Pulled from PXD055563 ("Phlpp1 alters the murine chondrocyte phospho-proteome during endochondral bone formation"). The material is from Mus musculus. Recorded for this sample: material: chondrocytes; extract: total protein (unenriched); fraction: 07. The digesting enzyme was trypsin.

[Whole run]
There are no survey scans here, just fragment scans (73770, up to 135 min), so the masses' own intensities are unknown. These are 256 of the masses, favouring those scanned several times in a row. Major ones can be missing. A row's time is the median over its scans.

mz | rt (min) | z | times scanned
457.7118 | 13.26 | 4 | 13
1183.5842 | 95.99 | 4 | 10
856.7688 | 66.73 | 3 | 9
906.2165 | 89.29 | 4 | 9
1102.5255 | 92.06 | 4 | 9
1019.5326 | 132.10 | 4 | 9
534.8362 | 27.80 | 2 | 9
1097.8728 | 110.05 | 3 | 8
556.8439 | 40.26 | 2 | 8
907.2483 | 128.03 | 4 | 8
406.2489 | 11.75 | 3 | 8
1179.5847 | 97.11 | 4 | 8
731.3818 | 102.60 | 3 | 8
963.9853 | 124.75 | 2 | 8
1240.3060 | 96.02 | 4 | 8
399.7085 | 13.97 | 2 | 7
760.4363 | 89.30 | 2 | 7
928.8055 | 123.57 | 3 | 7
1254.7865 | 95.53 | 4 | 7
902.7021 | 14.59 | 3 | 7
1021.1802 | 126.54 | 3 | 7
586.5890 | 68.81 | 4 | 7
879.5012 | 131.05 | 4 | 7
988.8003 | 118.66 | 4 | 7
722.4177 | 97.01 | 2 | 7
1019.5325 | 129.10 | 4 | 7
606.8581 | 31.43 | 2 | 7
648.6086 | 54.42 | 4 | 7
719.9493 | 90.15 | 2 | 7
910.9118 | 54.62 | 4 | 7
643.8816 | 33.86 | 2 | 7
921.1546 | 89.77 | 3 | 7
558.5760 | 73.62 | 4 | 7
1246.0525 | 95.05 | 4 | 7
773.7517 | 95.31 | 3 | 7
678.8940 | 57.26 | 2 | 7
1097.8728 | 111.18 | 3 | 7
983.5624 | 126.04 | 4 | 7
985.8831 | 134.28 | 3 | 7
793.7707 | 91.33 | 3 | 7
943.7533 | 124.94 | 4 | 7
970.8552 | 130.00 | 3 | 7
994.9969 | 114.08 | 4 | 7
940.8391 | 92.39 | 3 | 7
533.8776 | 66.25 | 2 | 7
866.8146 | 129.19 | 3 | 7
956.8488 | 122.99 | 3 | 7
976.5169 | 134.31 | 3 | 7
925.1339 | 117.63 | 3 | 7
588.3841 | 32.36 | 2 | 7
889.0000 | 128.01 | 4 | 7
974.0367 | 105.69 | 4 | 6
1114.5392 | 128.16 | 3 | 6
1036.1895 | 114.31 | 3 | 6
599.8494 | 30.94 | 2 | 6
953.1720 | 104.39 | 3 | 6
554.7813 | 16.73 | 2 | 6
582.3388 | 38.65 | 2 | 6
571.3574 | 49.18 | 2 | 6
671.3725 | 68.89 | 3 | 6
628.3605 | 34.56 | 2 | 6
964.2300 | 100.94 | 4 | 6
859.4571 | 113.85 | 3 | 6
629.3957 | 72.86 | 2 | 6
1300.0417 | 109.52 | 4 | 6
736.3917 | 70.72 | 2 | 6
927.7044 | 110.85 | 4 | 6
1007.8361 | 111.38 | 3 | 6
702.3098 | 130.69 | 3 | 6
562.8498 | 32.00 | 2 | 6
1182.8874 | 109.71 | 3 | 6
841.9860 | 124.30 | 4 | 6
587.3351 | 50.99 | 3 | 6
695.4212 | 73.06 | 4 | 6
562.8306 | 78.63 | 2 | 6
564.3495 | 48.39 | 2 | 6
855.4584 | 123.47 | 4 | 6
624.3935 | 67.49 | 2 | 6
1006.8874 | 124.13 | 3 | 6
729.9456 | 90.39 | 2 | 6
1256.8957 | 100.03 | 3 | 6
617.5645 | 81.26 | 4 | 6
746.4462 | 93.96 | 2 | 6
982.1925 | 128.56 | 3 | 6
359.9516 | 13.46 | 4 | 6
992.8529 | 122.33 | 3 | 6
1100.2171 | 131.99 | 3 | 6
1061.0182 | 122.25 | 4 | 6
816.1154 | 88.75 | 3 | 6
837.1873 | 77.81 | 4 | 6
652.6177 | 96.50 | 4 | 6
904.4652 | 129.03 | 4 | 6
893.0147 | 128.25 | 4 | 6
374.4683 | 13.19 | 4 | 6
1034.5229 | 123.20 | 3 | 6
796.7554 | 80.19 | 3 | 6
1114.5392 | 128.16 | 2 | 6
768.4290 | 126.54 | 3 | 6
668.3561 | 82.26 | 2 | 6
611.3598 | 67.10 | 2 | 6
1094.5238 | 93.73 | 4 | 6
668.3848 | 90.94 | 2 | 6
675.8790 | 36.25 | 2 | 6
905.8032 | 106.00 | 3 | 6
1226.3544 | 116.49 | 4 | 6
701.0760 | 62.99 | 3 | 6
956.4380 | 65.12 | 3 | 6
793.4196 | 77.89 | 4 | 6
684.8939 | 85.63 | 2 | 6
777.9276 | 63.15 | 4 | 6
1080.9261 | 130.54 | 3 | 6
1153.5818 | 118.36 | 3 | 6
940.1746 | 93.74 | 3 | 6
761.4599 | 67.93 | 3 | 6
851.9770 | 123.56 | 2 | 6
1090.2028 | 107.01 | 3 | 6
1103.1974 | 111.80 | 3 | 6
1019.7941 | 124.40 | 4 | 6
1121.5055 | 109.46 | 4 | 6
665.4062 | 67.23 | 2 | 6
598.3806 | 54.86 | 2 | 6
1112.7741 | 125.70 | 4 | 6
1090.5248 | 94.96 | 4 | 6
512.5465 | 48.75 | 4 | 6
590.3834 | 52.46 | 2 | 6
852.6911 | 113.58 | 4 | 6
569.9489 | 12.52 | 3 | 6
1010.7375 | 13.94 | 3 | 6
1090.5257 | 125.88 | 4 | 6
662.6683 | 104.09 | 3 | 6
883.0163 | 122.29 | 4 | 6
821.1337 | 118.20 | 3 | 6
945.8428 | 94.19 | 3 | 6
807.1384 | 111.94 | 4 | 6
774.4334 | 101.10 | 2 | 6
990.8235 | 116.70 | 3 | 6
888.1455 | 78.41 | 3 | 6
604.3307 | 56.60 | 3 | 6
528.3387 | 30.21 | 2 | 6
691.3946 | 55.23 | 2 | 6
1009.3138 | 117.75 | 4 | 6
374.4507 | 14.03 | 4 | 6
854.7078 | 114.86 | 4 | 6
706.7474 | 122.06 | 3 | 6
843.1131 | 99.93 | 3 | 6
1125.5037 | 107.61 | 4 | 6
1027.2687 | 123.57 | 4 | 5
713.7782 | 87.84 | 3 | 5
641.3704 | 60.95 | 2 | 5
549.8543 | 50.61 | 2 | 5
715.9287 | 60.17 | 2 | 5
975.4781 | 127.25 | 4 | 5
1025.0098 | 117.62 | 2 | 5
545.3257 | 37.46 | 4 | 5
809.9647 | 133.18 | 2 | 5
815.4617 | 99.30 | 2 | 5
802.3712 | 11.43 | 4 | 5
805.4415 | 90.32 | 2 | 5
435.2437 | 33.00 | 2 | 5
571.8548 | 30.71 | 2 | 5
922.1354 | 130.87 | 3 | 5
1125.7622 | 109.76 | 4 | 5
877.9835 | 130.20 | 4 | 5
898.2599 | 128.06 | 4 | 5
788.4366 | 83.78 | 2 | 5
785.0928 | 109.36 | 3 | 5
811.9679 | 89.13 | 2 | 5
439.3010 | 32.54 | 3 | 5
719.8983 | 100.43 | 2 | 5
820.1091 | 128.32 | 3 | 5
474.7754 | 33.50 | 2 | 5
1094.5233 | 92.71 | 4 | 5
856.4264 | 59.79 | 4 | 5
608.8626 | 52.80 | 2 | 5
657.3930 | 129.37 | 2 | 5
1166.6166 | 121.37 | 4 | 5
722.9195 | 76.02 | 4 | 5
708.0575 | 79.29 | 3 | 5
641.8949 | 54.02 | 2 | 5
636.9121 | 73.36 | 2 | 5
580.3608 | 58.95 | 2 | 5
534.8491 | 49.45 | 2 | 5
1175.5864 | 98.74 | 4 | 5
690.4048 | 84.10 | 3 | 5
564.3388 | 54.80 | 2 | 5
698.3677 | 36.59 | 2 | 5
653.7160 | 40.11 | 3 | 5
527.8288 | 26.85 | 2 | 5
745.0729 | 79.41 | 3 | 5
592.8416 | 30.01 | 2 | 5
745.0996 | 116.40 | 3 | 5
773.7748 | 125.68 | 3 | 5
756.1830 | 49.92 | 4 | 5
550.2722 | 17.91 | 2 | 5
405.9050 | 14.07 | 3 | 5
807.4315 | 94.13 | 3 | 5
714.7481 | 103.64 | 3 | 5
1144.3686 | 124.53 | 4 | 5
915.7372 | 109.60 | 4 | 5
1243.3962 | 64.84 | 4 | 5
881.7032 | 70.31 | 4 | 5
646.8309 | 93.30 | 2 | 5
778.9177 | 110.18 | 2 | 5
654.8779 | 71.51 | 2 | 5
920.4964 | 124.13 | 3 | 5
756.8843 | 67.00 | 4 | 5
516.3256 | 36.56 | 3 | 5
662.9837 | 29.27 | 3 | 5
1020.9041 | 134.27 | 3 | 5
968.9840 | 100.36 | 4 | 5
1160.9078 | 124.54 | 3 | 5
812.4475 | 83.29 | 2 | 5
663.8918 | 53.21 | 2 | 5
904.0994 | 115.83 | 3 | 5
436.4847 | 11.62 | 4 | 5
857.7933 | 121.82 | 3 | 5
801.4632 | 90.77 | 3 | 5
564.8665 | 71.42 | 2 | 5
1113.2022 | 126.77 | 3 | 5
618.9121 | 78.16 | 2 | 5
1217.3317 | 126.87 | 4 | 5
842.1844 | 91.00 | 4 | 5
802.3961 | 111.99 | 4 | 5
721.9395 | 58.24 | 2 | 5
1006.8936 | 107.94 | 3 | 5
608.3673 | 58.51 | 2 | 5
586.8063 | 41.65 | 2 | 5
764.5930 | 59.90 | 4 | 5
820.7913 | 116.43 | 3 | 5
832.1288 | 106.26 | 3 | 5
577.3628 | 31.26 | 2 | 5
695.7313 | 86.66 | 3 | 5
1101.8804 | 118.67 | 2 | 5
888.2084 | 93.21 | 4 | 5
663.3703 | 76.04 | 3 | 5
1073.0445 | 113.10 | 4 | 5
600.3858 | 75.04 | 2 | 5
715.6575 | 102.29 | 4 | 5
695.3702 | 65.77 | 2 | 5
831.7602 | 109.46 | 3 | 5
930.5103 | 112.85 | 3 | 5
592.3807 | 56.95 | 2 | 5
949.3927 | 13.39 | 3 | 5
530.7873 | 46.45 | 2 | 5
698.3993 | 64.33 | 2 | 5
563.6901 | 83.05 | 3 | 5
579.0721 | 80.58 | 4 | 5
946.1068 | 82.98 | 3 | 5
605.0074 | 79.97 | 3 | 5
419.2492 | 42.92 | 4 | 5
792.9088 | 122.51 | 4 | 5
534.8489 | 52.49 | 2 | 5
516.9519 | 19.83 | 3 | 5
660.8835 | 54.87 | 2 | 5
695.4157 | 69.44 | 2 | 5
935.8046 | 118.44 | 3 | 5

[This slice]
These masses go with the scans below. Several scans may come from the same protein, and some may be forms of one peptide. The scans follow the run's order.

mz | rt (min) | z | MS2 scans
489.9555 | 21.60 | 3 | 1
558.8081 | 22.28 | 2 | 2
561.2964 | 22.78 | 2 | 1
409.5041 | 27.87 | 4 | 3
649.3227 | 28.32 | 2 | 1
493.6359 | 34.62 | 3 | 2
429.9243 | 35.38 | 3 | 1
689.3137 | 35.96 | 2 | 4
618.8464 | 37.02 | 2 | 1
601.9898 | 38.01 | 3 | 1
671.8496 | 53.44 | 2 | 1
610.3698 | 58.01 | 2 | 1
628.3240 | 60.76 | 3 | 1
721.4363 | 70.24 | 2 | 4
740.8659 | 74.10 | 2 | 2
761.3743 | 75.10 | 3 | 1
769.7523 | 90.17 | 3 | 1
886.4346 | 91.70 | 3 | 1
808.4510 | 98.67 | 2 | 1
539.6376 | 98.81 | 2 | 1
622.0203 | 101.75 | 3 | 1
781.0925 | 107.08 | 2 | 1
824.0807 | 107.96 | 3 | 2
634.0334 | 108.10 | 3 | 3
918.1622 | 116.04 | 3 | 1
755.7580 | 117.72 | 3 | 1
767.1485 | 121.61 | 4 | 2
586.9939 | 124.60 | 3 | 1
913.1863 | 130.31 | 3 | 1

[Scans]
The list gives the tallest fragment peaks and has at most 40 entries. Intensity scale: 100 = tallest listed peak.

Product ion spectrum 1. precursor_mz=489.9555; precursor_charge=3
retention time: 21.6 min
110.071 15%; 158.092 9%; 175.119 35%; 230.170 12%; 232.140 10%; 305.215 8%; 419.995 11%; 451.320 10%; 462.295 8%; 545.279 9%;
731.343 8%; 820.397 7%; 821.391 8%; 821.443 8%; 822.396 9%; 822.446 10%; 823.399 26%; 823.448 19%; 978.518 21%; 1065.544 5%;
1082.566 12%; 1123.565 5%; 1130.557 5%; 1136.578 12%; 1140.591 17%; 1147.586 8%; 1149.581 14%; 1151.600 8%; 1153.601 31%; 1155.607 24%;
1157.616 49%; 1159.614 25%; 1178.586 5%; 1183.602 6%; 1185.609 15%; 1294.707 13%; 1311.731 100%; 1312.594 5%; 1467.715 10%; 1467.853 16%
Best match: [TMTpro]-K[TMTpro]GEQQNR (0.90)
Source protein: Phosphorylase b kinase gamma catalytic chain, liver/testis isoform (Phkg2, Q9DB30)
Annotation: y1-NH3 = 158.09, y1 = 175.12, whole tag = 305.22, b3 2+ = 462.30, y4 = 545.28, y6 = 731.34, precursor = 1467.85

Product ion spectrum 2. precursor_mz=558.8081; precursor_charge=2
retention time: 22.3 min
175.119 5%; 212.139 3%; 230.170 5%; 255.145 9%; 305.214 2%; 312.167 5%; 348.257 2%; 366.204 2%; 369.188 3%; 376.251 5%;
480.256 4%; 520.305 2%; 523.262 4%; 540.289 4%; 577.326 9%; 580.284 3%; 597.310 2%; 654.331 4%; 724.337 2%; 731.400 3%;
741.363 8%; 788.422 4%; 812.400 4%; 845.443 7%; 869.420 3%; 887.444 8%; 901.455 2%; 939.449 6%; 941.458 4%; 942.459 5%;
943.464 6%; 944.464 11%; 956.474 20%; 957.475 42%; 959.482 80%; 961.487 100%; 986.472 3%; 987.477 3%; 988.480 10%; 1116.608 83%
Best match: [TMTpro]-ASGGPGGGPR (0.99)
Source protein: Elongator complex protein 4 (Elp4, Q9ER73)
Annotation: y1 = 175.12, y2-NH3 = 255.15, whole tag = 305.21, y3-NH3 = 312.17, a1 = 348.26, y4-NH3 = 369.19, b1 = 376.25, b3 = 520.31, y6-NH3 = 523.26, y6 = 540.29, b4 = 577.33, y7-NH3 = 580.28, y7 = 597.31, y8 = 654.33, y9-NH3 = 724.34, b6 = 731.40, y9 = 741.36, b7 = 788.42, b8 = 845.44, precursor = 1116.61

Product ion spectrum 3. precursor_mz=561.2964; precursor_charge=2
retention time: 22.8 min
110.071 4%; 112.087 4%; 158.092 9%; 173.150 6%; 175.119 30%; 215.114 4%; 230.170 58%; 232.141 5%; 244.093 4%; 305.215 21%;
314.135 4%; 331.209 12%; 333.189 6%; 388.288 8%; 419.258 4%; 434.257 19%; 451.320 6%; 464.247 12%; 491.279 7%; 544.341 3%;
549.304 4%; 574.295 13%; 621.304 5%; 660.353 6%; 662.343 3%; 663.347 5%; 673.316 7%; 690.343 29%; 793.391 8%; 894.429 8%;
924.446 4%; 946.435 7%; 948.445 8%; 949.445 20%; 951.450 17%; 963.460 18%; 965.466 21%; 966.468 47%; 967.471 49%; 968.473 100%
Best match: [TMTpro]-NENEVGR (0.90)
Source protein: GDP-mannose 4,6 dehydratase (Gmds, Q8K0C9)
Annotation: imm. R-NH3 = 112.09, y1-NH3 = 158.09, y1 = 175.12, y2-NH3 = 215.11, y2 = 232.14, whole tag = 305.22, y3 = 331.21, b1 = 419.26, y5 = 574.30, b3 = 662.34

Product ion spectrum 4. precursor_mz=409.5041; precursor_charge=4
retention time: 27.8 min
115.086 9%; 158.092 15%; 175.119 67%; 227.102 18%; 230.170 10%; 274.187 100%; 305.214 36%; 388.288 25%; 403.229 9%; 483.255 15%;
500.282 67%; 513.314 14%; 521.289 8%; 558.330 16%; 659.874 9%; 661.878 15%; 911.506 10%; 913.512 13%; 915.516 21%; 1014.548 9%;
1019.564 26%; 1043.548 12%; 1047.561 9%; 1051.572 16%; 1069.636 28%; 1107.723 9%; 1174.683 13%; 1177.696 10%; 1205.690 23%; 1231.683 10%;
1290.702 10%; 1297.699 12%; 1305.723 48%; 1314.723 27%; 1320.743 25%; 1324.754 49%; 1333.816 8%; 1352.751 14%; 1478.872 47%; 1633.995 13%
Best match: [TMTpro]-RNQK[TMTpro]PEVR (0.99)
Source protein: Large ribosomal subunit protein eL24 (Rpl24, Q8BP67)
Annotation: y1-NH3 = 158.09, y1 = 175.12, y2 = 274.19, whole tag = 305.21, y3 = 403.23, y4-NH3 = 483.26, y4 = 500.28, b2-NH3 = 558.33, y7 = 1174.68

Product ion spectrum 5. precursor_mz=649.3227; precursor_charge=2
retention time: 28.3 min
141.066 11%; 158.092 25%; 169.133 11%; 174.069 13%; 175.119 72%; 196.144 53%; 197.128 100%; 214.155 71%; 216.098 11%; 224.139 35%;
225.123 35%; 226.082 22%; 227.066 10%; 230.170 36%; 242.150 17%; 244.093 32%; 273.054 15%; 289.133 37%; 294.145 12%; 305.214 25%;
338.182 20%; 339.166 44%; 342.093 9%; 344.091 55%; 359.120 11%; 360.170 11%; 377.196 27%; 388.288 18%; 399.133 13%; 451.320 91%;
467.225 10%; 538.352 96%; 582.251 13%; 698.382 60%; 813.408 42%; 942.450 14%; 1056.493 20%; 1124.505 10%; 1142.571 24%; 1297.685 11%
Best match: QLNEDC[Carbamidomethyl]SK[TMTpro] (0.99)
Source protein: CCN family member 1 (Ccn1, P18406)
Annotation: a2 = 214.16, internal NE-CO = 216.10, b2-H2O = 224.14, b2-NH3 = 225.12, internal NE-H2O = 226.08, b2 = 242.15, internal NE = 244.09, whole tag = 305.21, b3-H2O = 338.18, b3-NH3 = 339.17, internal NED = 359.12, y1 = 451.32, b4-H2O = 467.23, y2 = 538.35, b5-H2O = 582.25, y3 = 698.38, y4 = 813.41, y5 = 942.45, y6 = 1056.49

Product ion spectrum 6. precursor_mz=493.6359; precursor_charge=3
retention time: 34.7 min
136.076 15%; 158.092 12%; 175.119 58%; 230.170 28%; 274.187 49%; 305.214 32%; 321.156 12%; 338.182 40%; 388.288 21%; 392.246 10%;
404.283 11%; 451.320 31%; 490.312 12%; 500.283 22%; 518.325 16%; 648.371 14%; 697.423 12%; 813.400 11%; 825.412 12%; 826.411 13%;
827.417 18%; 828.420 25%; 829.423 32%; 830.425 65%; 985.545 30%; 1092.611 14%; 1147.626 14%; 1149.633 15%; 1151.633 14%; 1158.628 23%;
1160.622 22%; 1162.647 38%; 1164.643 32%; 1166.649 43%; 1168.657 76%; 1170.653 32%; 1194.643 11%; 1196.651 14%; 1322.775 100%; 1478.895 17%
Compared with scan 4, this peptide measures about 156.10 Da lighter. Shared peaks include that scan's y1, y2 and y4.
Best match: [TMTpro]-NQK[TMTpro]PEVR (0.90)
Source protein: Large ribosomal subunit protein eL24 (Rpl24, Q8BP67)
Annotation: y1-NH3 = 158.09, y1 = 175.12, y2 = 274.19, whole tag = 305.21, b3 2+ = 490.31, y4 = 500.28, precursor = 1478.90

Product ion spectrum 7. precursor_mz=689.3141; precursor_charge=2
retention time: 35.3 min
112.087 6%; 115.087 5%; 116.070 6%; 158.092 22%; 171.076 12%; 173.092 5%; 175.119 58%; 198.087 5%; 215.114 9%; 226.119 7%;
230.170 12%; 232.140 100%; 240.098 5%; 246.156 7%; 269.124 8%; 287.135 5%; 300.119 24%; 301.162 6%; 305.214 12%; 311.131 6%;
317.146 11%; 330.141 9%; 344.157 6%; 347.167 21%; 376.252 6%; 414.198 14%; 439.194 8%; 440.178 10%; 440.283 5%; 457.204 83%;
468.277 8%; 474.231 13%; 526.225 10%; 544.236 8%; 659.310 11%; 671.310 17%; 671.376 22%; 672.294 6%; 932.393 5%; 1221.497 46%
Best match: [TMTpro]-YC[Carbamidomethyl]GSC[Carbamidomethyl]VDGR (0.99)
Source protein: CCN family member 1 (Ccn1, P18406)
Annotation: imm. R-NH3 = 112.09, y1-NH3 = 158.09, y1 = 175.12, y2-NH3 = 215.11, y2 = 232.14, whole tag = 305.21, y3-NH3 = 330.14, y3 = 347.17, a1 = 440.28, b1 = 468.28, b5 = 932.39

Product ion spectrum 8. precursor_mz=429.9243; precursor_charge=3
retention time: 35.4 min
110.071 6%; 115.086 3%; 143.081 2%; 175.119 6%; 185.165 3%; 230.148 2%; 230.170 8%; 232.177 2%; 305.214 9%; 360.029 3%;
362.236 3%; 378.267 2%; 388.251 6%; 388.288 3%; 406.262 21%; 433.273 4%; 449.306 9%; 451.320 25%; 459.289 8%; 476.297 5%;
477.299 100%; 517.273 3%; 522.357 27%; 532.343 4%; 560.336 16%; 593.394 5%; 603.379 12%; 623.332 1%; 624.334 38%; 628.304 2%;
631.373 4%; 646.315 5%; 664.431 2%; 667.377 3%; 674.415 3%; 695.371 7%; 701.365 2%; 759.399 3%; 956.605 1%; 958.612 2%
Best match: [TMTpro]-TAM[Oxidation]AAAK[TMTpro] (0.99)
Source protein: Large ribosomal subunit protein eL24 (Rpl24, Q8BP67)
Annotation: internal AA-CO = 115.09, internal AA = 143.08, whole tag = 305.21, a1 = 378.27, b1 = 406.26, a2 = 449.31, y1 = 451.32, b2-H2O = 459.29, b2 = 477.30, y2 = 522.36, b3-CH4SO = 560.34, y3 = 593.39, b3 = 624.33, b4-CH4SO = 631.37, y4 = 664.43, a4 = 667.38, b4 = 695.37

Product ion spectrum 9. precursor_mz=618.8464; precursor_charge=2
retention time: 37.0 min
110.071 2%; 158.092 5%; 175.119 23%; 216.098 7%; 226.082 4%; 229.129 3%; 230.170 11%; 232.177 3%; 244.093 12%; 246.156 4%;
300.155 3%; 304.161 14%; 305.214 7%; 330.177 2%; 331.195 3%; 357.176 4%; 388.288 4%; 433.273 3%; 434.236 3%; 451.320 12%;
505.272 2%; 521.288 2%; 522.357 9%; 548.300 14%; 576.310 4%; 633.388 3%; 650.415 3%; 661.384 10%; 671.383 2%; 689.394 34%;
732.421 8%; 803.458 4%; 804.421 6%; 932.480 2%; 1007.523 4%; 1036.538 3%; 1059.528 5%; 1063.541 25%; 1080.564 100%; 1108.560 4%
Best match: [TMTpro]-QDLAASTAR (0.99)
Source protein: Elongator complex protein 4 (Elp4, Q9ER73)
Annotation: y1-NH3 = 158.09, y1 = 175.12, y2-NH3 = 229.13, y2 = 246.16, internal DLA = 300.16, whole tag = 305.21, y3-NH3 = 330.18, b1 = 433.27, y4 = 434.24, y5 = 505.27, b2 = 548.30, y6 = 576.31, a3 = 633.39, b3 = 661.38, y7-H2O = 671.38, y7 = 689.39, b4 = 732.42, b5 = 803.46, y8 = 804.42

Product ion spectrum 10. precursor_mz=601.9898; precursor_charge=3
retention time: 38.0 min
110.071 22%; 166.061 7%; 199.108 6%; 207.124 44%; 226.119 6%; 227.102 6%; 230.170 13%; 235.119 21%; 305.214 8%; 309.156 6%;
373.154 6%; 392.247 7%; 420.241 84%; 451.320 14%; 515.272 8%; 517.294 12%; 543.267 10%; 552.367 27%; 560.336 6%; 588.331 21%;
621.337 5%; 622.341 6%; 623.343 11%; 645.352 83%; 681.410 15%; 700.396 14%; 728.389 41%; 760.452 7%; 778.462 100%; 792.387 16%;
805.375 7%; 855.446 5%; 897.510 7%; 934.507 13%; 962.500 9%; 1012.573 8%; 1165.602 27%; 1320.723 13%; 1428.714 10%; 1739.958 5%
Best match: [TMTpro]-DPAGM[Oxidation]PHPETK[TMTpro] (0.99)
Source protein: Bifunctional 3'-phosphoadenosine 5'-phosphosulfate synthase 2 (Papss2, O88428)
Annotation: imm. H = 110.07, internal PE-CO = 199.11, internal PH-CO = 207.12, internal PAG = 226.12, internal PE = 227.10, internal PH = 235.12, whole tag = 305.21, internal PAGM[Oxidation] = 373.15, a1 = 392.25, b1 = 420.24, y1 = 451.32, b2 = 517.29, y2 = 552.37, a3 = 560.34, b3 = 588.33, b4 = 645.35, y3 = 681.41, b5-CH4SO = 728.39, y4-H2O = 760.45, y4 = 778.46, b5 = 792.39, y5-H2O = 897.51, b7-CH4SO = 962.50, y6 = 1012.57, y10-CH4SO = 1320.72

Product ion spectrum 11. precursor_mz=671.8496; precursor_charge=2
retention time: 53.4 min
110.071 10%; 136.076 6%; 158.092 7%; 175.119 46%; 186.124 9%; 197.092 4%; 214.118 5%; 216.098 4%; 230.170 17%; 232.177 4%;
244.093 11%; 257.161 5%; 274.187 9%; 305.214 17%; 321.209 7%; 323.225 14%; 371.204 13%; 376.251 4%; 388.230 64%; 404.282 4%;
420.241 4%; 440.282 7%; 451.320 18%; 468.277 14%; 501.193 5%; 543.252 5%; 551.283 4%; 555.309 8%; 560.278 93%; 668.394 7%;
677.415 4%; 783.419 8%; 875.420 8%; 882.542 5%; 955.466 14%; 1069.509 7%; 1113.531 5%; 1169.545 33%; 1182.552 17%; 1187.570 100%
Best match: [TMTpro]-YSLDGDNVR (0.99)
Source protein: Bifunctional 3'-phosphoadenosine 5'-phosphosulfate synthase 2 (Papss2, O88428)
Annotation: imm. Y = 136.08, y1-NH3 = 158.09, y1 = 175.12, internal NV-CO = 186.12, internal NV = 214.12, y2-NH3 = 257.16, y2 = 274.19, whole tag = 305.21, y3-NH3 = 371.20, y3 = 388.23, a1 = 440.28, b1 = 468.28, y5-NH3 = 543.25, b2 = 555.31, y5 = 560.28, b3 = 668.39, b4 = 783.42, y8 = 875.42, b6 = 955.47, b7 = 1069.51

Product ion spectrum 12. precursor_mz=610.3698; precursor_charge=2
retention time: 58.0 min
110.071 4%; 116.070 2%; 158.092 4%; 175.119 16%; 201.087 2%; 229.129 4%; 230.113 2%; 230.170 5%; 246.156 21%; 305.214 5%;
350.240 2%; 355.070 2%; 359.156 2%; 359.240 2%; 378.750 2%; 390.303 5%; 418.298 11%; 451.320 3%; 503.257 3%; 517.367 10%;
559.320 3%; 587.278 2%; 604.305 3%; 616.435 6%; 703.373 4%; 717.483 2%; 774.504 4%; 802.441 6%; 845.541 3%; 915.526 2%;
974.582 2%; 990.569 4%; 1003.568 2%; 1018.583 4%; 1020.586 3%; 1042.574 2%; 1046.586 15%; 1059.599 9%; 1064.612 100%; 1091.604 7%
Best match: [TMTpro]-LVVTGAEAR (0.99)
Source protein: STE20-like serine/threonine-protein kinase (Slk, O54988)
Annotation: y1-NH3 = 158.09, y1 = 175.12, y2-NH3 = 229.13, internal TGA = 230.11, y2 = 246.16, whole tag = 305.21, internal TGAE = 359.16, a1 = 390.30, b1 = 418.30, y5 = 503.26, b2 = 517.37, y6-NH3 = 587.28, y6 = 604.31, b3 = 616.44, y7 = 703.37, b4 = 717.48, b5 = 774.50, y8 = 802.44, b6 = 845.54, b7 = 974.58

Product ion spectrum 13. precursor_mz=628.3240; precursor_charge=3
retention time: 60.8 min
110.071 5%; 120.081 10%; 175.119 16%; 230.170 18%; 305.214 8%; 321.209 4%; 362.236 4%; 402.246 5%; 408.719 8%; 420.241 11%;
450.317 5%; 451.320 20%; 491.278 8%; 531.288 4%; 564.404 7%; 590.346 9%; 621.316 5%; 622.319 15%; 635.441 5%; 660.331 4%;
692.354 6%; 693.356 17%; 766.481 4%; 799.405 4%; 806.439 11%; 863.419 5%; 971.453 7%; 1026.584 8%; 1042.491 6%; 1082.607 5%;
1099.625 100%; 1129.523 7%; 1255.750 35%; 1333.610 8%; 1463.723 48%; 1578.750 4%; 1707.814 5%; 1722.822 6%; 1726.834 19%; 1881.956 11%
Best match: [TMTpro]-N[Deamidated]LGFSAGDREENIR (0.99)
Source protein: Bifunctional 3'-phosphoadenosine 5'-phosphosulfate synthase 2 (Papss2, O88428)
Annotation: imm. F = 120.08, y1 = 175.12, whole tag = 305.21, y3 = 402.25, y6 2+ = 408.72, b1 = 420.24, y4 = 531.29, b3 = 590.35, precursor-H2O 3+ = 622.32, y5 = 660.33, y6-NH3 = 799.41, b5-H2O = 806.44, y8-NH3 = 971.45, y9-NH3 = 1042.49, y10-NH3 = 1129.52, y12-NH3 = 1333.61, y13 = 1463.72

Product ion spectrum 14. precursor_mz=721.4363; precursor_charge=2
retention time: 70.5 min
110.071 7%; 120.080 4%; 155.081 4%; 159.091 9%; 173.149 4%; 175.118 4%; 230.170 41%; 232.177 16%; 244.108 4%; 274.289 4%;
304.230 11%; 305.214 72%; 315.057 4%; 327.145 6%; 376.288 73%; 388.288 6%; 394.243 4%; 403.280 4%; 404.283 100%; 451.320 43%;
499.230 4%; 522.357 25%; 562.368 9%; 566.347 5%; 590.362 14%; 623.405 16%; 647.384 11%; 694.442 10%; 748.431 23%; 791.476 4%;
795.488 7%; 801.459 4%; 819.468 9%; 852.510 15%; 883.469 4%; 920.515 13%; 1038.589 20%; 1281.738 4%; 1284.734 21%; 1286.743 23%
Best match: [TMTpro]-VWGTATAK[TMTpro] (0.99)
Source protein: Bifunctional 3'-phosphoadenosine 5'-phosphosulfate synthase 2 (Papss2, O88428)
Annotation: imm. W = 159.09, internal WG = 244.11, whole tag = 305.21, a1 = 376.29, b1 = 404.28, y1 = 451.32, y2 = 522.36, a2 = 562.37, b2 = 590.36, y3 = 623.41, b3 = 647.38, y4 = 694.44, b4 = 748.43, a5 = 791.48, y5 = 795.49, b5-H2O = 801.46, b5 = 819.47, y6 = 852.51, b6 = 920.52, y7 = 1038.59

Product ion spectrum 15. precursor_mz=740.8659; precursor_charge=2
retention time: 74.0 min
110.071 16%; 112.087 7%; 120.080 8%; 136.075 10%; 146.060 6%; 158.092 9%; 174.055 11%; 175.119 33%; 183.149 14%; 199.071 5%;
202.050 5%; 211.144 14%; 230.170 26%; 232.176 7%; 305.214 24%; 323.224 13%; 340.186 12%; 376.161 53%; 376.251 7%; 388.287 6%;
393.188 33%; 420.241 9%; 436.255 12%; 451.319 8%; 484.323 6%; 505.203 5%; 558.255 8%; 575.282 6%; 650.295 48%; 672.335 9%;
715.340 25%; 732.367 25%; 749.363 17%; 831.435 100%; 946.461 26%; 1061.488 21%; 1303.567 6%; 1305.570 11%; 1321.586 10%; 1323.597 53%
Best match: [TMTpro]-DDDVPLEW[Dioxidation]R (0.90)
Source protein: Bifunctional 3'-phosphoadenosine 5'-phosphosulfate synthase 2 (Papss2, O88428)
Annotation: imm. R-NH3 = 112.09, y1-NH3 = 158.09, y1 = 175.12, internal PL-CO = 183.15, internal PL = 211.14, whole tag = 305.21, internal PLE = 340.19, y2-NH3 = 376.16, y2 = 393.19, b1 = 420.24, y3-NH3 = 505.20, internal PLEW[Dioxidation] = 558.26, b3 = 650.30, y5-NH3 = 715.34, y5 = 732.37, b4 = 749.36, y6 = 831.44, y7 = 946.46, y8 = 1061.49

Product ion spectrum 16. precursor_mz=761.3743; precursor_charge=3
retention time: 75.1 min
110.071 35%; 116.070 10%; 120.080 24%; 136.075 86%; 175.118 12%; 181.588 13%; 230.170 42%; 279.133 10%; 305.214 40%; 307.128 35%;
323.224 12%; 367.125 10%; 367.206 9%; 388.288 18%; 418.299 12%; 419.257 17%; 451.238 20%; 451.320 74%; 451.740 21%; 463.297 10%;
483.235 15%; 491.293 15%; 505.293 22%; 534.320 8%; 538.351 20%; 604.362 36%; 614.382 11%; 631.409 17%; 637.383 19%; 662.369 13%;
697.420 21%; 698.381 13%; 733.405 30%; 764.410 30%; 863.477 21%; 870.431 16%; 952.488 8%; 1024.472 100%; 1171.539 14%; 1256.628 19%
Best match: YYRPTEVDFLQGDC[Carbamidomethyl]SK[TMTpro] (0.90)
Source protein: GDP-mannose 4,6 dehydratase (Gmds, Q8K0C9)
Annotation: imm. F = 120.08, imm. Y = 136.08, whole tag = 305.21, y1 = 451.32, b3 = 483.24, y2 = 538.35, y3 = 698.38, y5 = 870.43, b8 = 1024.47, b9 = 1171.54

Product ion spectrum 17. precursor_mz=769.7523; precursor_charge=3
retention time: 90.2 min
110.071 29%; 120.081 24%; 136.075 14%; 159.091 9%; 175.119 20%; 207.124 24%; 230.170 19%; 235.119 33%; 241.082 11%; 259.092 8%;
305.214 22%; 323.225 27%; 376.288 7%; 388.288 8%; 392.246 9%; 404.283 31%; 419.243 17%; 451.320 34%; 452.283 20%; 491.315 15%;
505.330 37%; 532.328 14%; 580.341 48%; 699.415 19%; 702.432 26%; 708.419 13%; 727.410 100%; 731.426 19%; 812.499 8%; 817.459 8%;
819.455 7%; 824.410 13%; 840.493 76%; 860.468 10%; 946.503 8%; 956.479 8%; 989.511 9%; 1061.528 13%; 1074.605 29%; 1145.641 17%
Best match: [TMTpro]-FQFLPHAYYQQEK[TMTpro] (0.99)
Source protein: DNA-directed RNA polymerase I subunit RPA1 (Polr1a, O35134)
Annotation: imm. H = 110.07, imm. F = 120.08, imm. Y = 136.08, internal PH-CO = 207.12, internal PH = 235.12, whole tag = 305.21, internal LPHA = 419.24, y1 = 451.32, b1 = 452.28, b2 = 580.34, a3 = 699.42, y3 = 708.42, b3 = 727.41, a4 = 812.50, y4-NH3 = 819.46, b4 = 840.49, b6 = 1074.61, b7 = 1145.64

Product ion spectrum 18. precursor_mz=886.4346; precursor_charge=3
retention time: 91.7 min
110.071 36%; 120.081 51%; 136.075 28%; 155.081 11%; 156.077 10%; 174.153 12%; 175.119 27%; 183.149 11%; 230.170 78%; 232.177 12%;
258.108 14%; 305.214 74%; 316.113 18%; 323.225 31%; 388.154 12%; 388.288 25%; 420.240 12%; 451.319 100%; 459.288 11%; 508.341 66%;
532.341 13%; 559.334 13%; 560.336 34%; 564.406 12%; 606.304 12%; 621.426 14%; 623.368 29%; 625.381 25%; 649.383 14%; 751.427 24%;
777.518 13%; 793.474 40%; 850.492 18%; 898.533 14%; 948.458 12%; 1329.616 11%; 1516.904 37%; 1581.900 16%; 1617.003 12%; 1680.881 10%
Best match: [TMTpro]-SGSIDDSFTDFQEMPASSK[TMTpro] (0.90)
Source protein: Synergin gamma (Synrg, Q5SV85)
Annotation: imm. F = 120.08, whole tag = 305.21, y1 = 451.32, y3 = 625.38, b4 = 649.38, y5 = 793.47, b7-H2O = 948.46, b10 = 1329.62

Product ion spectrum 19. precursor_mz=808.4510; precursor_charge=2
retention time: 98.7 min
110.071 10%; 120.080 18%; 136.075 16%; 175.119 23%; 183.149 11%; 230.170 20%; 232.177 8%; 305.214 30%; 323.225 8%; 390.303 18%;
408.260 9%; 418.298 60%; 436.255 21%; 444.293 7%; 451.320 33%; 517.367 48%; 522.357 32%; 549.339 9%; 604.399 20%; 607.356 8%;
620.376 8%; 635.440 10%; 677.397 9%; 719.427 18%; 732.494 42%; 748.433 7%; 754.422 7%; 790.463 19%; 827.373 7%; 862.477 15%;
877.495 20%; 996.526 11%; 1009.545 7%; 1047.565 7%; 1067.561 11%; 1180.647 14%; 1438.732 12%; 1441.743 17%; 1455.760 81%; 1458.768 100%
Best match: [TMTpro]-MIAGANFYIVGR (0.99)
Source protein: Bifunctional 3'-phosphoadenosine 5'-phosphosulfate synthase 2 (Papss2, O88428)
Annotation: imm. F = 120.08, imm. Y = 136.08, y1 = 175.12, whole tag = 305.21, a1 = 408.26, b1 = 436.26, y4 = 444.29, b2 = 549.34, y5 = 607.36, b3 = 620.38, b4 = 677.40, b5 = 748.43, y6 = 754.42, b6 = 862.48, y9 = 996.53, b7 = 1009.55, y10 = 1067.56, y11 = 1180.65

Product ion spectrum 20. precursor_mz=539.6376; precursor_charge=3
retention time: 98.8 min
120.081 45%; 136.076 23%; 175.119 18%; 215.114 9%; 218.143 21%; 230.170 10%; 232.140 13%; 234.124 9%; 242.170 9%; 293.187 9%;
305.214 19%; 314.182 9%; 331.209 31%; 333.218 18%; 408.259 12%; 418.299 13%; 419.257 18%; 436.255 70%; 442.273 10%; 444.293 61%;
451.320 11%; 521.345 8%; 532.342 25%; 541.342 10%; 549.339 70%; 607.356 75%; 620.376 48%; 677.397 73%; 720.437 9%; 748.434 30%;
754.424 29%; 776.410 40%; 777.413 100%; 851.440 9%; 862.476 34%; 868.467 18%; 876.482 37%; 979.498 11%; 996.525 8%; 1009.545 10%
Best match: [TMTpro]-MIAGANFYIVGR isolated at M+1 (0.99)
Source protein: Bifunctional 3'-phosphoadenosine 5'-phosphosulfate synthase 2 (Papss2, O88428)
Annotation: imm. F = 120.08, imm. Y = 136.08, y1 = 175.12, y2-NH3 = 215.11, y2 = 232.14, whole tag = 305.21, y3-NH3 = 314.18, y3 = 331.21, a1 = 408.26, b1 = 436.26, y4 = 444.29, a2 = 521.35, b2 = 549.34, y5 = 607.36, b3 = 620.38, b4 = 677.40, a5 = 720.44, b5 = 748.43, y6 = 754.42, y7-NH3 = 851.44, b6 = 862.48, y7 = 868.47, y9-NH3 = 979.50, y9 = 996.53, b7 = 1009.55

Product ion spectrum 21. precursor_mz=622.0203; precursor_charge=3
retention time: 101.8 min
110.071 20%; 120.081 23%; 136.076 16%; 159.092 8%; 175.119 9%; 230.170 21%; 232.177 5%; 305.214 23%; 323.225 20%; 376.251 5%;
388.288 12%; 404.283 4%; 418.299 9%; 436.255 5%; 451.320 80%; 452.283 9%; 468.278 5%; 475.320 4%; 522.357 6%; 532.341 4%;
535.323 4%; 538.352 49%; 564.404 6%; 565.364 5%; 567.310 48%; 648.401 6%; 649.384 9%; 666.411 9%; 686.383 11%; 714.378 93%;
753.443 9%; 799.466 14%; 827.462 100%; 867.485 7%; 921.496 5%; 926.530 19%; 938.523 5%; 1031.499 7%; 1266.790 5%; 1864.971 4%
Best match: [TMTpro]-FDFLVANSQSK[TMTpro] (0.99)
Source protein: Synergin gamma (Synrg, Q5SV85)
Annotation: imm. F = 120.08, whole tag = 305.21, y1 = 451.32, b1 = 452.28, y2 = 538.35, b2 = 567.31, y3-H2O = 648.40, y3 = 666.41, a3 = 686.38, b3 = 714.38, y4 = 753.44, a4 = 799.47, b4 = 827.46, y5 = 867.49, y6-NH3 = 921.50, b5 = 926.53, y6 = 938.52

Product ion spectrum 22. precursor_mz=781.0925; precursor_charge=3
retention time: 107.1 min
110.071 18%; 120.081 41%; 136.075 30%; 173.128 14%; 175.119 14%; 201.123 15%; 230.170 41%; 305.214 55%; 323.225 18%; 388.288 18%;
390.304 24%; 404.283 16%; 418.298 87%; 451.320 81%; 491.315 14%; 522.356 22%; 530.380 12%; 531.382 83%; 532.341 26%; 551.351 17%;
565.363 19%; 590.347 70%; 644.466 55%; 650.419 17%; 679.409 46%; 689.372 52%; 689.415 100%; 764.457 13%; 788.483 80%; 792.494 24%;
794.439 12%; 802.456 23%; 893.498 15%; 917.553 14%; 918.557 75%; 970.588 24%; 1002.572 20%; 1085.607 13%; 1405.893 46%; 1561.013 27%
Best match: [TMTpro]-NLFLTGNQM[Oxidation]TVLPAGAFAR (0.90)
Source protein: Trophoblast glycoprotein (Tpbg, Q9Z0L0)
Annotation: imm. F = 120.08, y1 = 175.12, whole tag = 305.21, b2 = 532.34, b3 = 679.41, y7 = 689.37, b4 = 792.49, y8 = 802.46, y10 = 1002.57, y11-CH4SO = 1085.61

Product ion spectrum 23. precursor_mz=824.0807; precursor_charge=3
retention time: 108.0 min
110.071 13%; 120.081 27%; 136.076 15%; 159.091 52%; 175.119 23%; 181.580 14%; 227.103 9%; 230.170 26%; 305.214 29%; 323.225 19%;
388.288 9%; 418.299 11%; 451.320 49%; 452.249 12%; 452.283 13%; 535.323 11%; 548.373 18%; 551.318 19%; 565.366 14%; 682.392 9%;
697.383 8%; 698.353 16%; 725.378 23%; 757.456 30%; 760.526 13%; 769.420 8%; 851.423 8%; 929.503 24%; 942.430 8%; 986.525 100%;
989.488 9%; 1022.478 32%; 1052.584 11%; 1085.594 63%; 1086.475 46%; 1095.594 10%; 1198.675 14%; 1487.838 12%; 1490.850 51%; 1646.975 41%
Best match: [TMTpro]-M[Oxidation]VM[Oxidation]ESGDWLVGGDLQVLER (0.99)
Source protein: Bifunctional 3'-phosphoadenosine 5'-phosphosulfate synthase 2 (Papss2, O88428)
Annotation: imm. W = 159.09, y1 = 175.12, whole tag = 305.21, b1 = 452.25, b2 = 551.32, b3 = 698.35, y6 = 757.46, y8 = 929.50, y9 = 986.53, b7-CH4SO = 1022.48, y10 = 1085.59, b7 = 1086.48, y11 = 1198.68

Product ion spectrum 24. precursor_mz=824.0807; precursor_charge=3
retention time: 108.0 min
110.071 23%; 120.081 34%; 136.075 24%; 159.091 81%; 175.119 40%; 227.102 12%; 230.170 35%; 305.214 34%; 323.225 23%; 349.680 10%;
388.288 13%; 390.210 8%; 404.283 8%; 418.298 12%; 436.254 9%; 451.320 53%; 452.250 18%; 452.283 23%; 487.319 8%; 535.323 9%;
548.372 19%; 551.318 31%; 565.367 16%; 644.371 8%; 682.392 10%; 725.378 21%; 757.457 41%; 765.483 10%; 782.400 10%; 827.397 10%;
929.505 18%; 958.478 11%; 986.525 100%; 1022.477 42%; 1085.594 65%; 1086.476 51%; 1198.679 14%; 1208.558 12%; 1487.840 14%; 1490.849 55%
Same precursor as scan 23 and at about the same time. The peaks in common include scan 23's b2, b7, y1, y6, y8, y9, y10 and y11.
Best match: [TMTpro]-M[Oxidation]VM[Oxidation]ESGDWLVGGDLQVLER (0.99)
Source protein: Bifunctional 3'-phosphoadenosine 5'-phosphosulfate synthase 2 (Papss2, O88428)
Annotation: imm. W = 159.09, y1 = 175.12, whole tag = 305.21, b1 = 452.25, b2-CH4SO = 487.32, b2 = 551.32, y5 = 644.37, y6 = 757.46, b4 = 827.40, y8 = 929.51, y9 = 986.53, b7-CH4SO = 1022.48, y10 = 1085.59, b7 = 1086.48, y11 = 1198.68, b8-CH4SO = 1208.56

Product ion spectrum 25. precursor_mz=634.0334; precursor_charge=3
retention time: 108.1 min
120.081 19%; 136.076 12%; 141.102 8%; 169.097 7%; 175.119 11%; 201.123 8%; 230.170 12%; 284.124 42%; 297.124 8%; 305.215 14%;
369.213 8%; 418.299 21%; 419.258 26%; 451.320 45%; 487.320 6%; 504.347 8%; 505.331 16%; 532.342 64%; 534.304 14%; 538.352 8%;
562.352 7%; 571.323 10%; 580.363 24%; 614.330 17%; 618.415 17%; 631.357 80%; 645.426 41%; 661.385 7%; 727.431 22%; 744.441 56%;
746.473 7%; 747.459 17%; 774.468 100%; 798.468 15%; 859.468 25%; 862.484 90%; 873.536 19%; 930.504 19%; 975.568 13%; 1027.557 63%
Best match: [TMTpro]-NLLEVPADLPPYVR (0.99)
Source protein: Trophoblast glycoprotein (Tpbg, Q9Z0L0)
Annotation: imm. Y = 136.08, internal PA-CO = 141.10, internal PA = 169.10, y1 = 175.12, internal PAD = 284.12, whole tag = 305.22, b1 = 419.26, a2 = 504.35, b2 = 532.34, y4 = 534.30, y5-NH3 = 614.33, y5 = 631.36, b3 = 645.43, y6 = 744.44, a4 = 746.47, b4 = 774.47, y7 = 859.47, b5 = 873.54, y8 = 930.50, y9 = 1027.56

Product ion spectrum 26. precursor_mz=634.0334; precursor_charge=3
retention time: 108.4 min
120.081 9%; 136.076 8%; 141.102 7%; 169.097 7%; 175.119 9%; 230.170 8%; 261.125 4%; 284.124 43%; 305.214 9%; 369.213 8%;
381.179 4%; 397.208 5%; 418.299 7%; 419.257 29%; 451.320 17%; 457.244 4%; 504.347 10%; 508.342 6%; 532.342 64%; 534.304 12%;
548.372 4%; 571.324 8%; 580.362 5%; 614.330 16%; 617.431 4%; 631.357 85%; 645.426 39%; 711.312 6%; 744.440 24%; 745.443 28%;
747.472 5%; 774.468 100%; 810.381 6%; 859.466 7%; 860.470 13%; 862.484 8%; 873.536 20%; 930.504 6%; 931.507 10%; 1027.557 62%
The same precursor as scan 25 and at about the same time. The peaks in common include that scan's b5, y1, y4, y5, y6, y7, y8 and y9.
Best match: [TMTpro]-NLLEVPADLPPYVR (0.99)
Source protein: Trophoblast glycoprotein (Tpbg, Q9Z0L0)
Annotation: imm. Y = 136.08, internal PA-CO = 141.10, internal PA = 169.10, y1 = 175.12, internal PY = 261.13, internal PAD = 284.12, whole tag = 305.21, internal EVPA = 397.21, b1 = 419.26, y8-NH3 2+ = 457.24, a2 = 504.35, b2 = 532.34, y4 = 534.30, y5-NH3 = 614.33, a3 = 617.43, y5 = 631.36, b3 = 645.43, y6 = 744.44, b4 = 774.47, y7 = 859.47, b5 = 873.54, y8 = 930.50, y9 = 1027.56

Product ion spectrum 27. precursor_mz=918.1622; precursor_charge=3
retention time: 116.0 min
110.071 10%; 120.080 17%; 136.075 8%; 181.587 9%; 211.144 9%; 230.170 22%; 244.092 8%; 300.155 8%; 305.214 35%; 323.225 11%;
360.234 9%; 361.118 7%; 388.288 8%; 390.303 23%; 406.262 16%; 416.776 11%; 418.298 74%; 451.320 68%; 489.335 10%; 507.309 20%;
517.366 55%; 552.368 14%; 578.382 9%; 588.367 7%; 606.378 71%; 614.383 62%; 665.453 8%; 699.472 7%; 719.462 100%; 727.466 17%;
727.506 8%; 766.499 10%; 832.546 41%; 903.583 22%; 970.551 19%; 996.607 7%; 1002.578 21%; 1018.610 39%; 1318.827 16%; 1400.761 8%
Best match: [TMTpro]-TTVLLADMNDFGTVNEIYK[TMTpro] (0.99)
Source protein: 2-iminobutanoate/2-iminopropanoate deaminase (Rida, P52760)
Annotation: imm. F = 120.08, imm. Y = 136.08, internal NE = 244.09, internal LAD = 300.16, whole tag = 305.21, internal DMN = 361.12, b1 = 406.26, y1 = 451.32, b2 = 507.31, a3 = 578.38, b3-H2O = 588.37, b3 = 606.38, y2 = 614.38, b4 = 719.46, y3 = 727.47, b5 = 832.55, b6 = 903.58, y5 = 970.55, b7 = 1018.61

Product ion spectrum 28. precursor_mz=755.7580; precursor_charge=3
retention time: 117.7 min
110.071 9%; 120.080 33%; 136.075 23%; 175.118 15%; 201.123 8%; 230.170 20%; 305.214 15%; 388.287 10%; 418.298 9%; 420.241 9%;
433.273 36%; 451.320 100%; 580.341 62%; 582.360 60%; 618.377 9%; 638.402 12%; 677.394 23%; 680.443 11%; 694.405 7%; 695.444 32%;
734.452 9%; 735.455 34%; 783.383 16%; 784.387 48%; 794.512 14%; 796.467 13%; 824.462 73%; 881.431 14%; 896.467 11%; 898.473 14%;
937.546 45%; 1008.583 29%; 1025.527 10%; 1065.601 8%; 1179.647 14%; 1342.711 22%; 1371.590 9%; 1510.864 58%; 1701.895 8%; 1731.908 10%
Best match: [TMTpro]-QFPFLAGNYEVIMK[TMTpro] (0.99)
Source protein: DNA-directed RNA polymerase I subunit RPA1 (Polr1a, O35134)
Annotation: imm. F = 120.08, imm. Y = 136.08, whole tag = 305.21, b1 = 433.27, y1 = 451.32, b2 = 580.34, y2 = 582.36, b3 = 677.39, y3 = 695.44, y4 = 794.51, a4 = 796.47, b4 = 824.46, b5 = 937.55, b6 = 1008.58, b7 = 1065.60, b8 = 1179.65, b9 = 1342.71

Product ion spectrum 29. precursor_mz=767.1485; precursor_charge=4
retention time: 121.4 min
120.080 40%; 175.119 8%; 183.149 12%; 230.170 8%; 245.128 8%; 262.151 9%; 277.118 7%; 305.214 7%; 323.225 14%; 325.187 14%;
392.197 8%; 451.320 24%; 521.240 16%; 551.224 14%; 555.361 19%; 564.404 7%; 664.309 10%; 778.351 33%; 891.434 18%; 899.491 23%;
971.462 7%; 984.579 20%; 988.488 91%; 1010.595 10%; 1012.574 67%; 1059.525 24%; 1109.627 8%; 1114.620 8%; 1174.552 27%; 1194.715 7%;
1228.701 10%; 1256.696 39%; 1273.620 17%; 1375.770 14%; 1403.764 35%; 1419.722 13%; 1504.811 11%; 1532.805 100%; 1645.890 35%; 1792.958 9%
Best match: [TMTpro]-IHESAGLPFFEIFVDAPLNIC[Carbamidomethyl]ESR (0.99)
Source protein: Bifunctional 3'-phosphoadenosine 5'-phosphosulfate synthase 2 (Papss2, O88428)
Annotation: imm. F = 120.08, y1 = 175.12, internal PF = 245.13, y2 = 262.15, internal FE = 277.12, whole tag = 305.21, internal PLN = 325.19, internal PFF = 392.20, internal PFFE = 521.24, y4 = 551.22, b2 = 555.36, y5 = 664.31, y6 = 778.35, y7 = 891.43, b6 = 899.49, y8-NH3 = 971.46, a7 = 984.58, y8 = 988.49, b7 = 1012.57, y9 = 1059.53, b8 = 1109.63, y10 = 1174.55, a9 = 1228.70, b9 = 1256.70, y11 = 1273.62, a10 = 1375.77, b10 = 1403.76, a11 = 1504.81, b11 = 1532.81, b12 = 1645.89, b13 = 1792.96

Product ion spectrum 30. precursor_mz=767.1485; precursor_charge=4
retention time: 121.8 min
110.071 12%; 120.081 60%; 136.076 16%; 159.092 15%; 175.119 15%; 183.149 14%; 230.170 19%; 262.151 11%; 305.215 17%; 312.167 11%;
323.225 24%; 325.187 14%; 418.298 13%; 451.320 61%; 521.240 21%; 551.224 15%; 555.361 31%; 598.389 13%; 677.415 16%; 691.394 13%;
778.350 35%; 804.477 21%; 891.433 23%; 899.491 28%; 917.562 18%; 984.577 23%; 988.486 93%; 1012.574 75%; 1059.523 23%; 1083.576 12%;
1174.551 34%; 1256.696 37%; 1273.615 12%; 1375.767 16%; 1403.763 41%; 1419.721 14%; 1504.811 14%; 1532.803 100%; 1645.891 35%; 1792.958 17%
Same precursor as scan 29 and at about the same time. Recurring here: scan 29's y2, y4, y6, y7, y8, y9, y10 and y11.
Best match: [TMTpro]-IHESAGLPFFEIFVDAPLNIC[Carbamidomethyl]ESR (0.99)
Source protein: Bifunctional 3'-phosphoadenosine 5'-phosphosulfate synthase 2 (Papss2, O88428)
Annotation: imm. H = 110.07, imm. F = 120.08, y1 = 175.12, y2 = 262.15, whole tag = 305.22, internal PLN = 325.19, b1 = 418.30, internal PFFE = 521.24, y4 = 551.22, b2 = 555.36, y6 = 778.35, y7 = 891.43, b6 = 899.49, a7 = 984.58, y8 = 988.49, b7 = 1012.57, y9 = 1059.52, y10 = 1174.55, b9 = 1256.70, y11 = 1273.62, a10 = 1375.77, b10 = 1403.76, a11 = 1504.81, b11 = 1532.80, b12 = 1645.89, b13 = 1792.96

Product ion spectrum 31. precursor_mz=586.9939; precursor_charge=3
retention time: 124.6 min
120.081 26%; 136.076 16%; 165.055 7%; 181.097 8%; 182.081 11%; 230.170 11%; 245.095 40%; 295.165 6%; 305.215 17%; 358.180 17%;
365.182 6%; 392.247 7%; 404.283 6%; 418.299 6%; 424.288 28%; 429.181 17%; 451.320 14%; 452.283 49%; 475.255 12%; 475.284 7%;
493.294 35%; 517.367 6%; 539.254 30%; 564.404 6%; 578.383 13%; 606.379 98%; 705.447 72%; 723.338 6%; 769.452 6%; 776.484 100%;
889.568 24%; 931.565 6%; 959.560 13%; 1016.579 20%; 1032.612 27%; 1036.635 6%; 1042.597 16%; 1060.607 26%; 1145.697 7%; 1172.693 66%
Best match: [TMTpro]-STIVAIFPSPM[Oxidation]LY (0.75) or [TMTpro]-STIVAIFPSP[Oxidation]MLY (0.20)
Source protein: Bifunctional 3'-phosphoadenosine 5'-phosphosulfate synthase 2 (Papss2, O88428)
Annotation, taking the likeliest candidate: imm. F = 120.08, imm. Y = 136.08, y1 = 182.08, internal PM[Oxidation] = 245.10, y2 = 295.17, whole tag = 305.22, internal PM[Oxidation]L = 358.18, b1 = 392.25, internal PSPM[Oxidation] = 429.18, y4-CH4SO = 475.26, b2-H2O = 475.28, b2 = 493.29, y4 = 539.25, a3 = 578.38, b3 = 606.38, b4 = 705.45, y6 = 723.34, b5 = 776.48, b6 = 889.57, b7 = 1036.64

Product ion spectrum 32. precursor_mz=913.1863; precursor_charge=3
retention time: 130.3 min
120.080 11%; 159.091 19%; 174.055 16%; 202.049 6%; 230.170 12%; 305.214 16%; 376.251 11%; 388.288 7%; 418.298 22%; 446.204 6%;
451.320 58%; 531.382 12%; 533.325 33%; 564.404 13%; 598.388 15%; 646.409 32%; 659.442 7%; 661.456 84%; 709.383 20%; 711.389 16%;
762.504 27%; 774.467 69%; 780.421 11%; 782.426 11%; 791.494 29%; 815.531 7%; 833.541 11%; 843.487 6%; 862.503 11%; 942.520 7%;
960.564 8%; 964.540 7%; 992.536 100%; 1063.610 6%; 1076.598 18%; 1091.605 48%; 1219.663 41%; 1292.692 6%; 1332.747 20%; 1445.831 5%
Best match: [TMTpro]-LDLQW[Dioxidation]VQILSEGWATPLK[TMTpro] (0.90)
Source protein: Bifunctional 3'-phosphoadenosine 5'-phosphosulfate synthase 2 (Papss2, O88428)
Annotation: imm. W = 159.09, whole tag = 305.21, b1 = 418.30, internal QW[Dioxidation]V = 446.20, y1 = 451.32, b2 = 533.33, y2 = 564.40, b3 = 646.41, y3 = 661.46, y4 = 762.50, b4 = 774.47, y5-H2O = 815.53, y5 = 833.54, a5 = 964.54, b5 = 992.54, a6 = 1063.61, b6 = 1091.61, b7 = 1219.66, b8 = 1332.75, b9 = 1445.83

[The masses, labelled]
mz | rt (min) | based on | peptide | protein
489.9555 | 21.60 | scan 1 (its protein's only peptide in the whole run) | [TMTpro]-K[TMTpro]GEQQNR | Phkg2 (rests on one peptide)
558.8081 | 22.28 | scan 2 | [TMTpro]-ASGGPGGGPR | Elp4
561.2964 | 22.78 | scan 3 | [TMTpro]-NENEVGR | Gmds
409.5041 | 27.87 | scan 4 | [TMTpro]-RNQK[TMTpro]PEVR | Rpl24
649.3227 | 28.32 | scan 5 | QLNEDC[Carbamidomethyl]SK[TMTpro] | Ccn1
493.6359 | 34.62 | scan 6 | [TMTpro]-NQK[TMTpro]PEVR | Rpl24
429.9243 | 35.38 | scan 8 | [TMTpro]-TAM[Oxidation]AAAK[TMTpro] | Rpl24
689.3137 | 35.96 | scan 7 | [TMTpro]-YC[Carbamidomethyl]GSC[Carbamidomethyl]VDGR | Ccn1
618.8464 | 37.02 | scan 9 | [TMTpro]-QDLAASTAR | Elp4
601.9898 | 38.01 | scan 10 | [TMTpro]-DPAGM[Oxidation]PHPETK[TMTpro] | Papss2
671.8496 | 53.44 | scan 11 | [TMTpro]-YSLDGDNVR | Papss2
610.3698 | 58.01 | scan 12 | [TMTpro]-LVVTGAEAR | Slk
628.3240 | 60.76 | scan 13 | [TMTpro]-N[Deamidated]LGFSAGDREENIR | Papss2
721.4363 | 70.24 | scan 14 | [TMTpro]-VWGTATAK[TMTpro] | Papss2
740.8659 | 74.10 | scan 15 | [TMTpro]-DDDVPLEW[Dioxidation]R | Papss2
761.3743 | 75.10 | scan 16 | YYRPTEVDFLQGDC[Carbamidomethyl]SK[TMTpro] | Gmds
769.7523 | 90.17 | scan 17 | [TMTpro]-FQFLPHAYYQQEK[TMTpro] | Polr1a
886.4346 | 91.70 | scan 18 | [TMTpro]-SGSIDDSFTDFQEMPASSK[TMTpro] | Synrg
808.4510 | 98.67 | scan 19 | [TMTpro]-MIAGANFYIVGR | Papss2
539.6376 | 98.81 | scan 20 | [TMTpro]-MIAGANFYIVGR isolated at M+1 | Papss2
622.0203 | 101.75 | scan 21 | [TMTpro]-FDFLVANSQSK[TMTpro] | Synrg
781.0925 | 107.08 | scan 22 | [TMTpro]-NLFLTGNQM[Oxidation]TVLPAGAFAR | Tpbg
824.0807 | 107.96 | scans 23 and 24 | [TMTpro]-M[Oxidation]VM[Oxidation]ESGDWLVGGDLQVLER | Papss2
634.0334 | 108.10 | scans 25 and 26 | [TMTpro]-NLLEVPADLPPYVR | Tpbg
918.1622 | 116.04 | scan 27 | [TMTpro]-TTVLLADMNDFGTVNEIYK[TMTpro] | Rida
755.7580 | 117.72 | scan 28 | [TMTpro]-QFPFLAGNYEVIMK[TMTpro] | Polr1a
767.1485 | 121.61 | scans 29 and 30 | [TMTpro]-IHESAGLPFFEIFVDAPLNIC[Carbamidomethyl]ESR | Papss2
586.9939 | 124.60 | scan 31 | [TMTpro]-STIVAIFPSPM[Oxidation]LY (site uncertain) | Papss2
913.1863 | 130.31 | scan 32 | [TMTpro]-LDLQW[Dioxidation]VQILSEGWATPLK[TMTpro] | Papss2

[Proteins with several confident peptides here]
- Scans 2 and 9: 2 peptides of Elongator complex protein 4 (Elp4, Q9ER73). These scans cover residues 35-44 and 397-405 of its 422 residues.
- Scans 3 and 16: 2 peptides of GDP-mannose 4,6 dehydratase (Gmds, Q8K0C9). These scans cover residues 302-308 and 323-338 of its 372 residues.
- Scans 4, 6 and 8: 3 peptides of Large ribosomal subunit protein eL24 (Rpl24, Q8BP67). These scans cover residues 94-101 and 125-131 of its 157 residues.
- Scans 5 and 7: 2 peptides of CCN family member 1 (Ccn1, P18406). These scans cover residues 59-66 and 311-319 of its 379 residues.
- Scans 10, 11, 13, 14, 15, 19, 20, 23, 24, 29, 30, 31 and 32: 10 peptides of Bifunctional 3'-phosphoadenosine 5'-phosphosulfate synthase 2 (Papss2, O88428). These scans cover residues 75-83, 89-102, 136-159, 253-270, 351-358, 364-382, 456-464, 481-493 and 507-529 of its 621 residues.
- Scans 17 and 28: 2 peptides of DNA-directed RNA polymerase I subunit RPA1 (Polr1a, O35134). These scans cover residues 1043-1056 and 1326-1338 of its 1717 residues.
- Scans 18 and 21: 2 peptides of Synergin gamma (Synrg, Q5SV85). These scans cover residues 465-483 and 1029-1039 of its 1306 residues.
- Scans 22, 25 and 26: 2 peptides of Trophoblast glycoprotein (Tpbg, Q9Z0L0). These scans cover residues 81-113 of its 426 residues.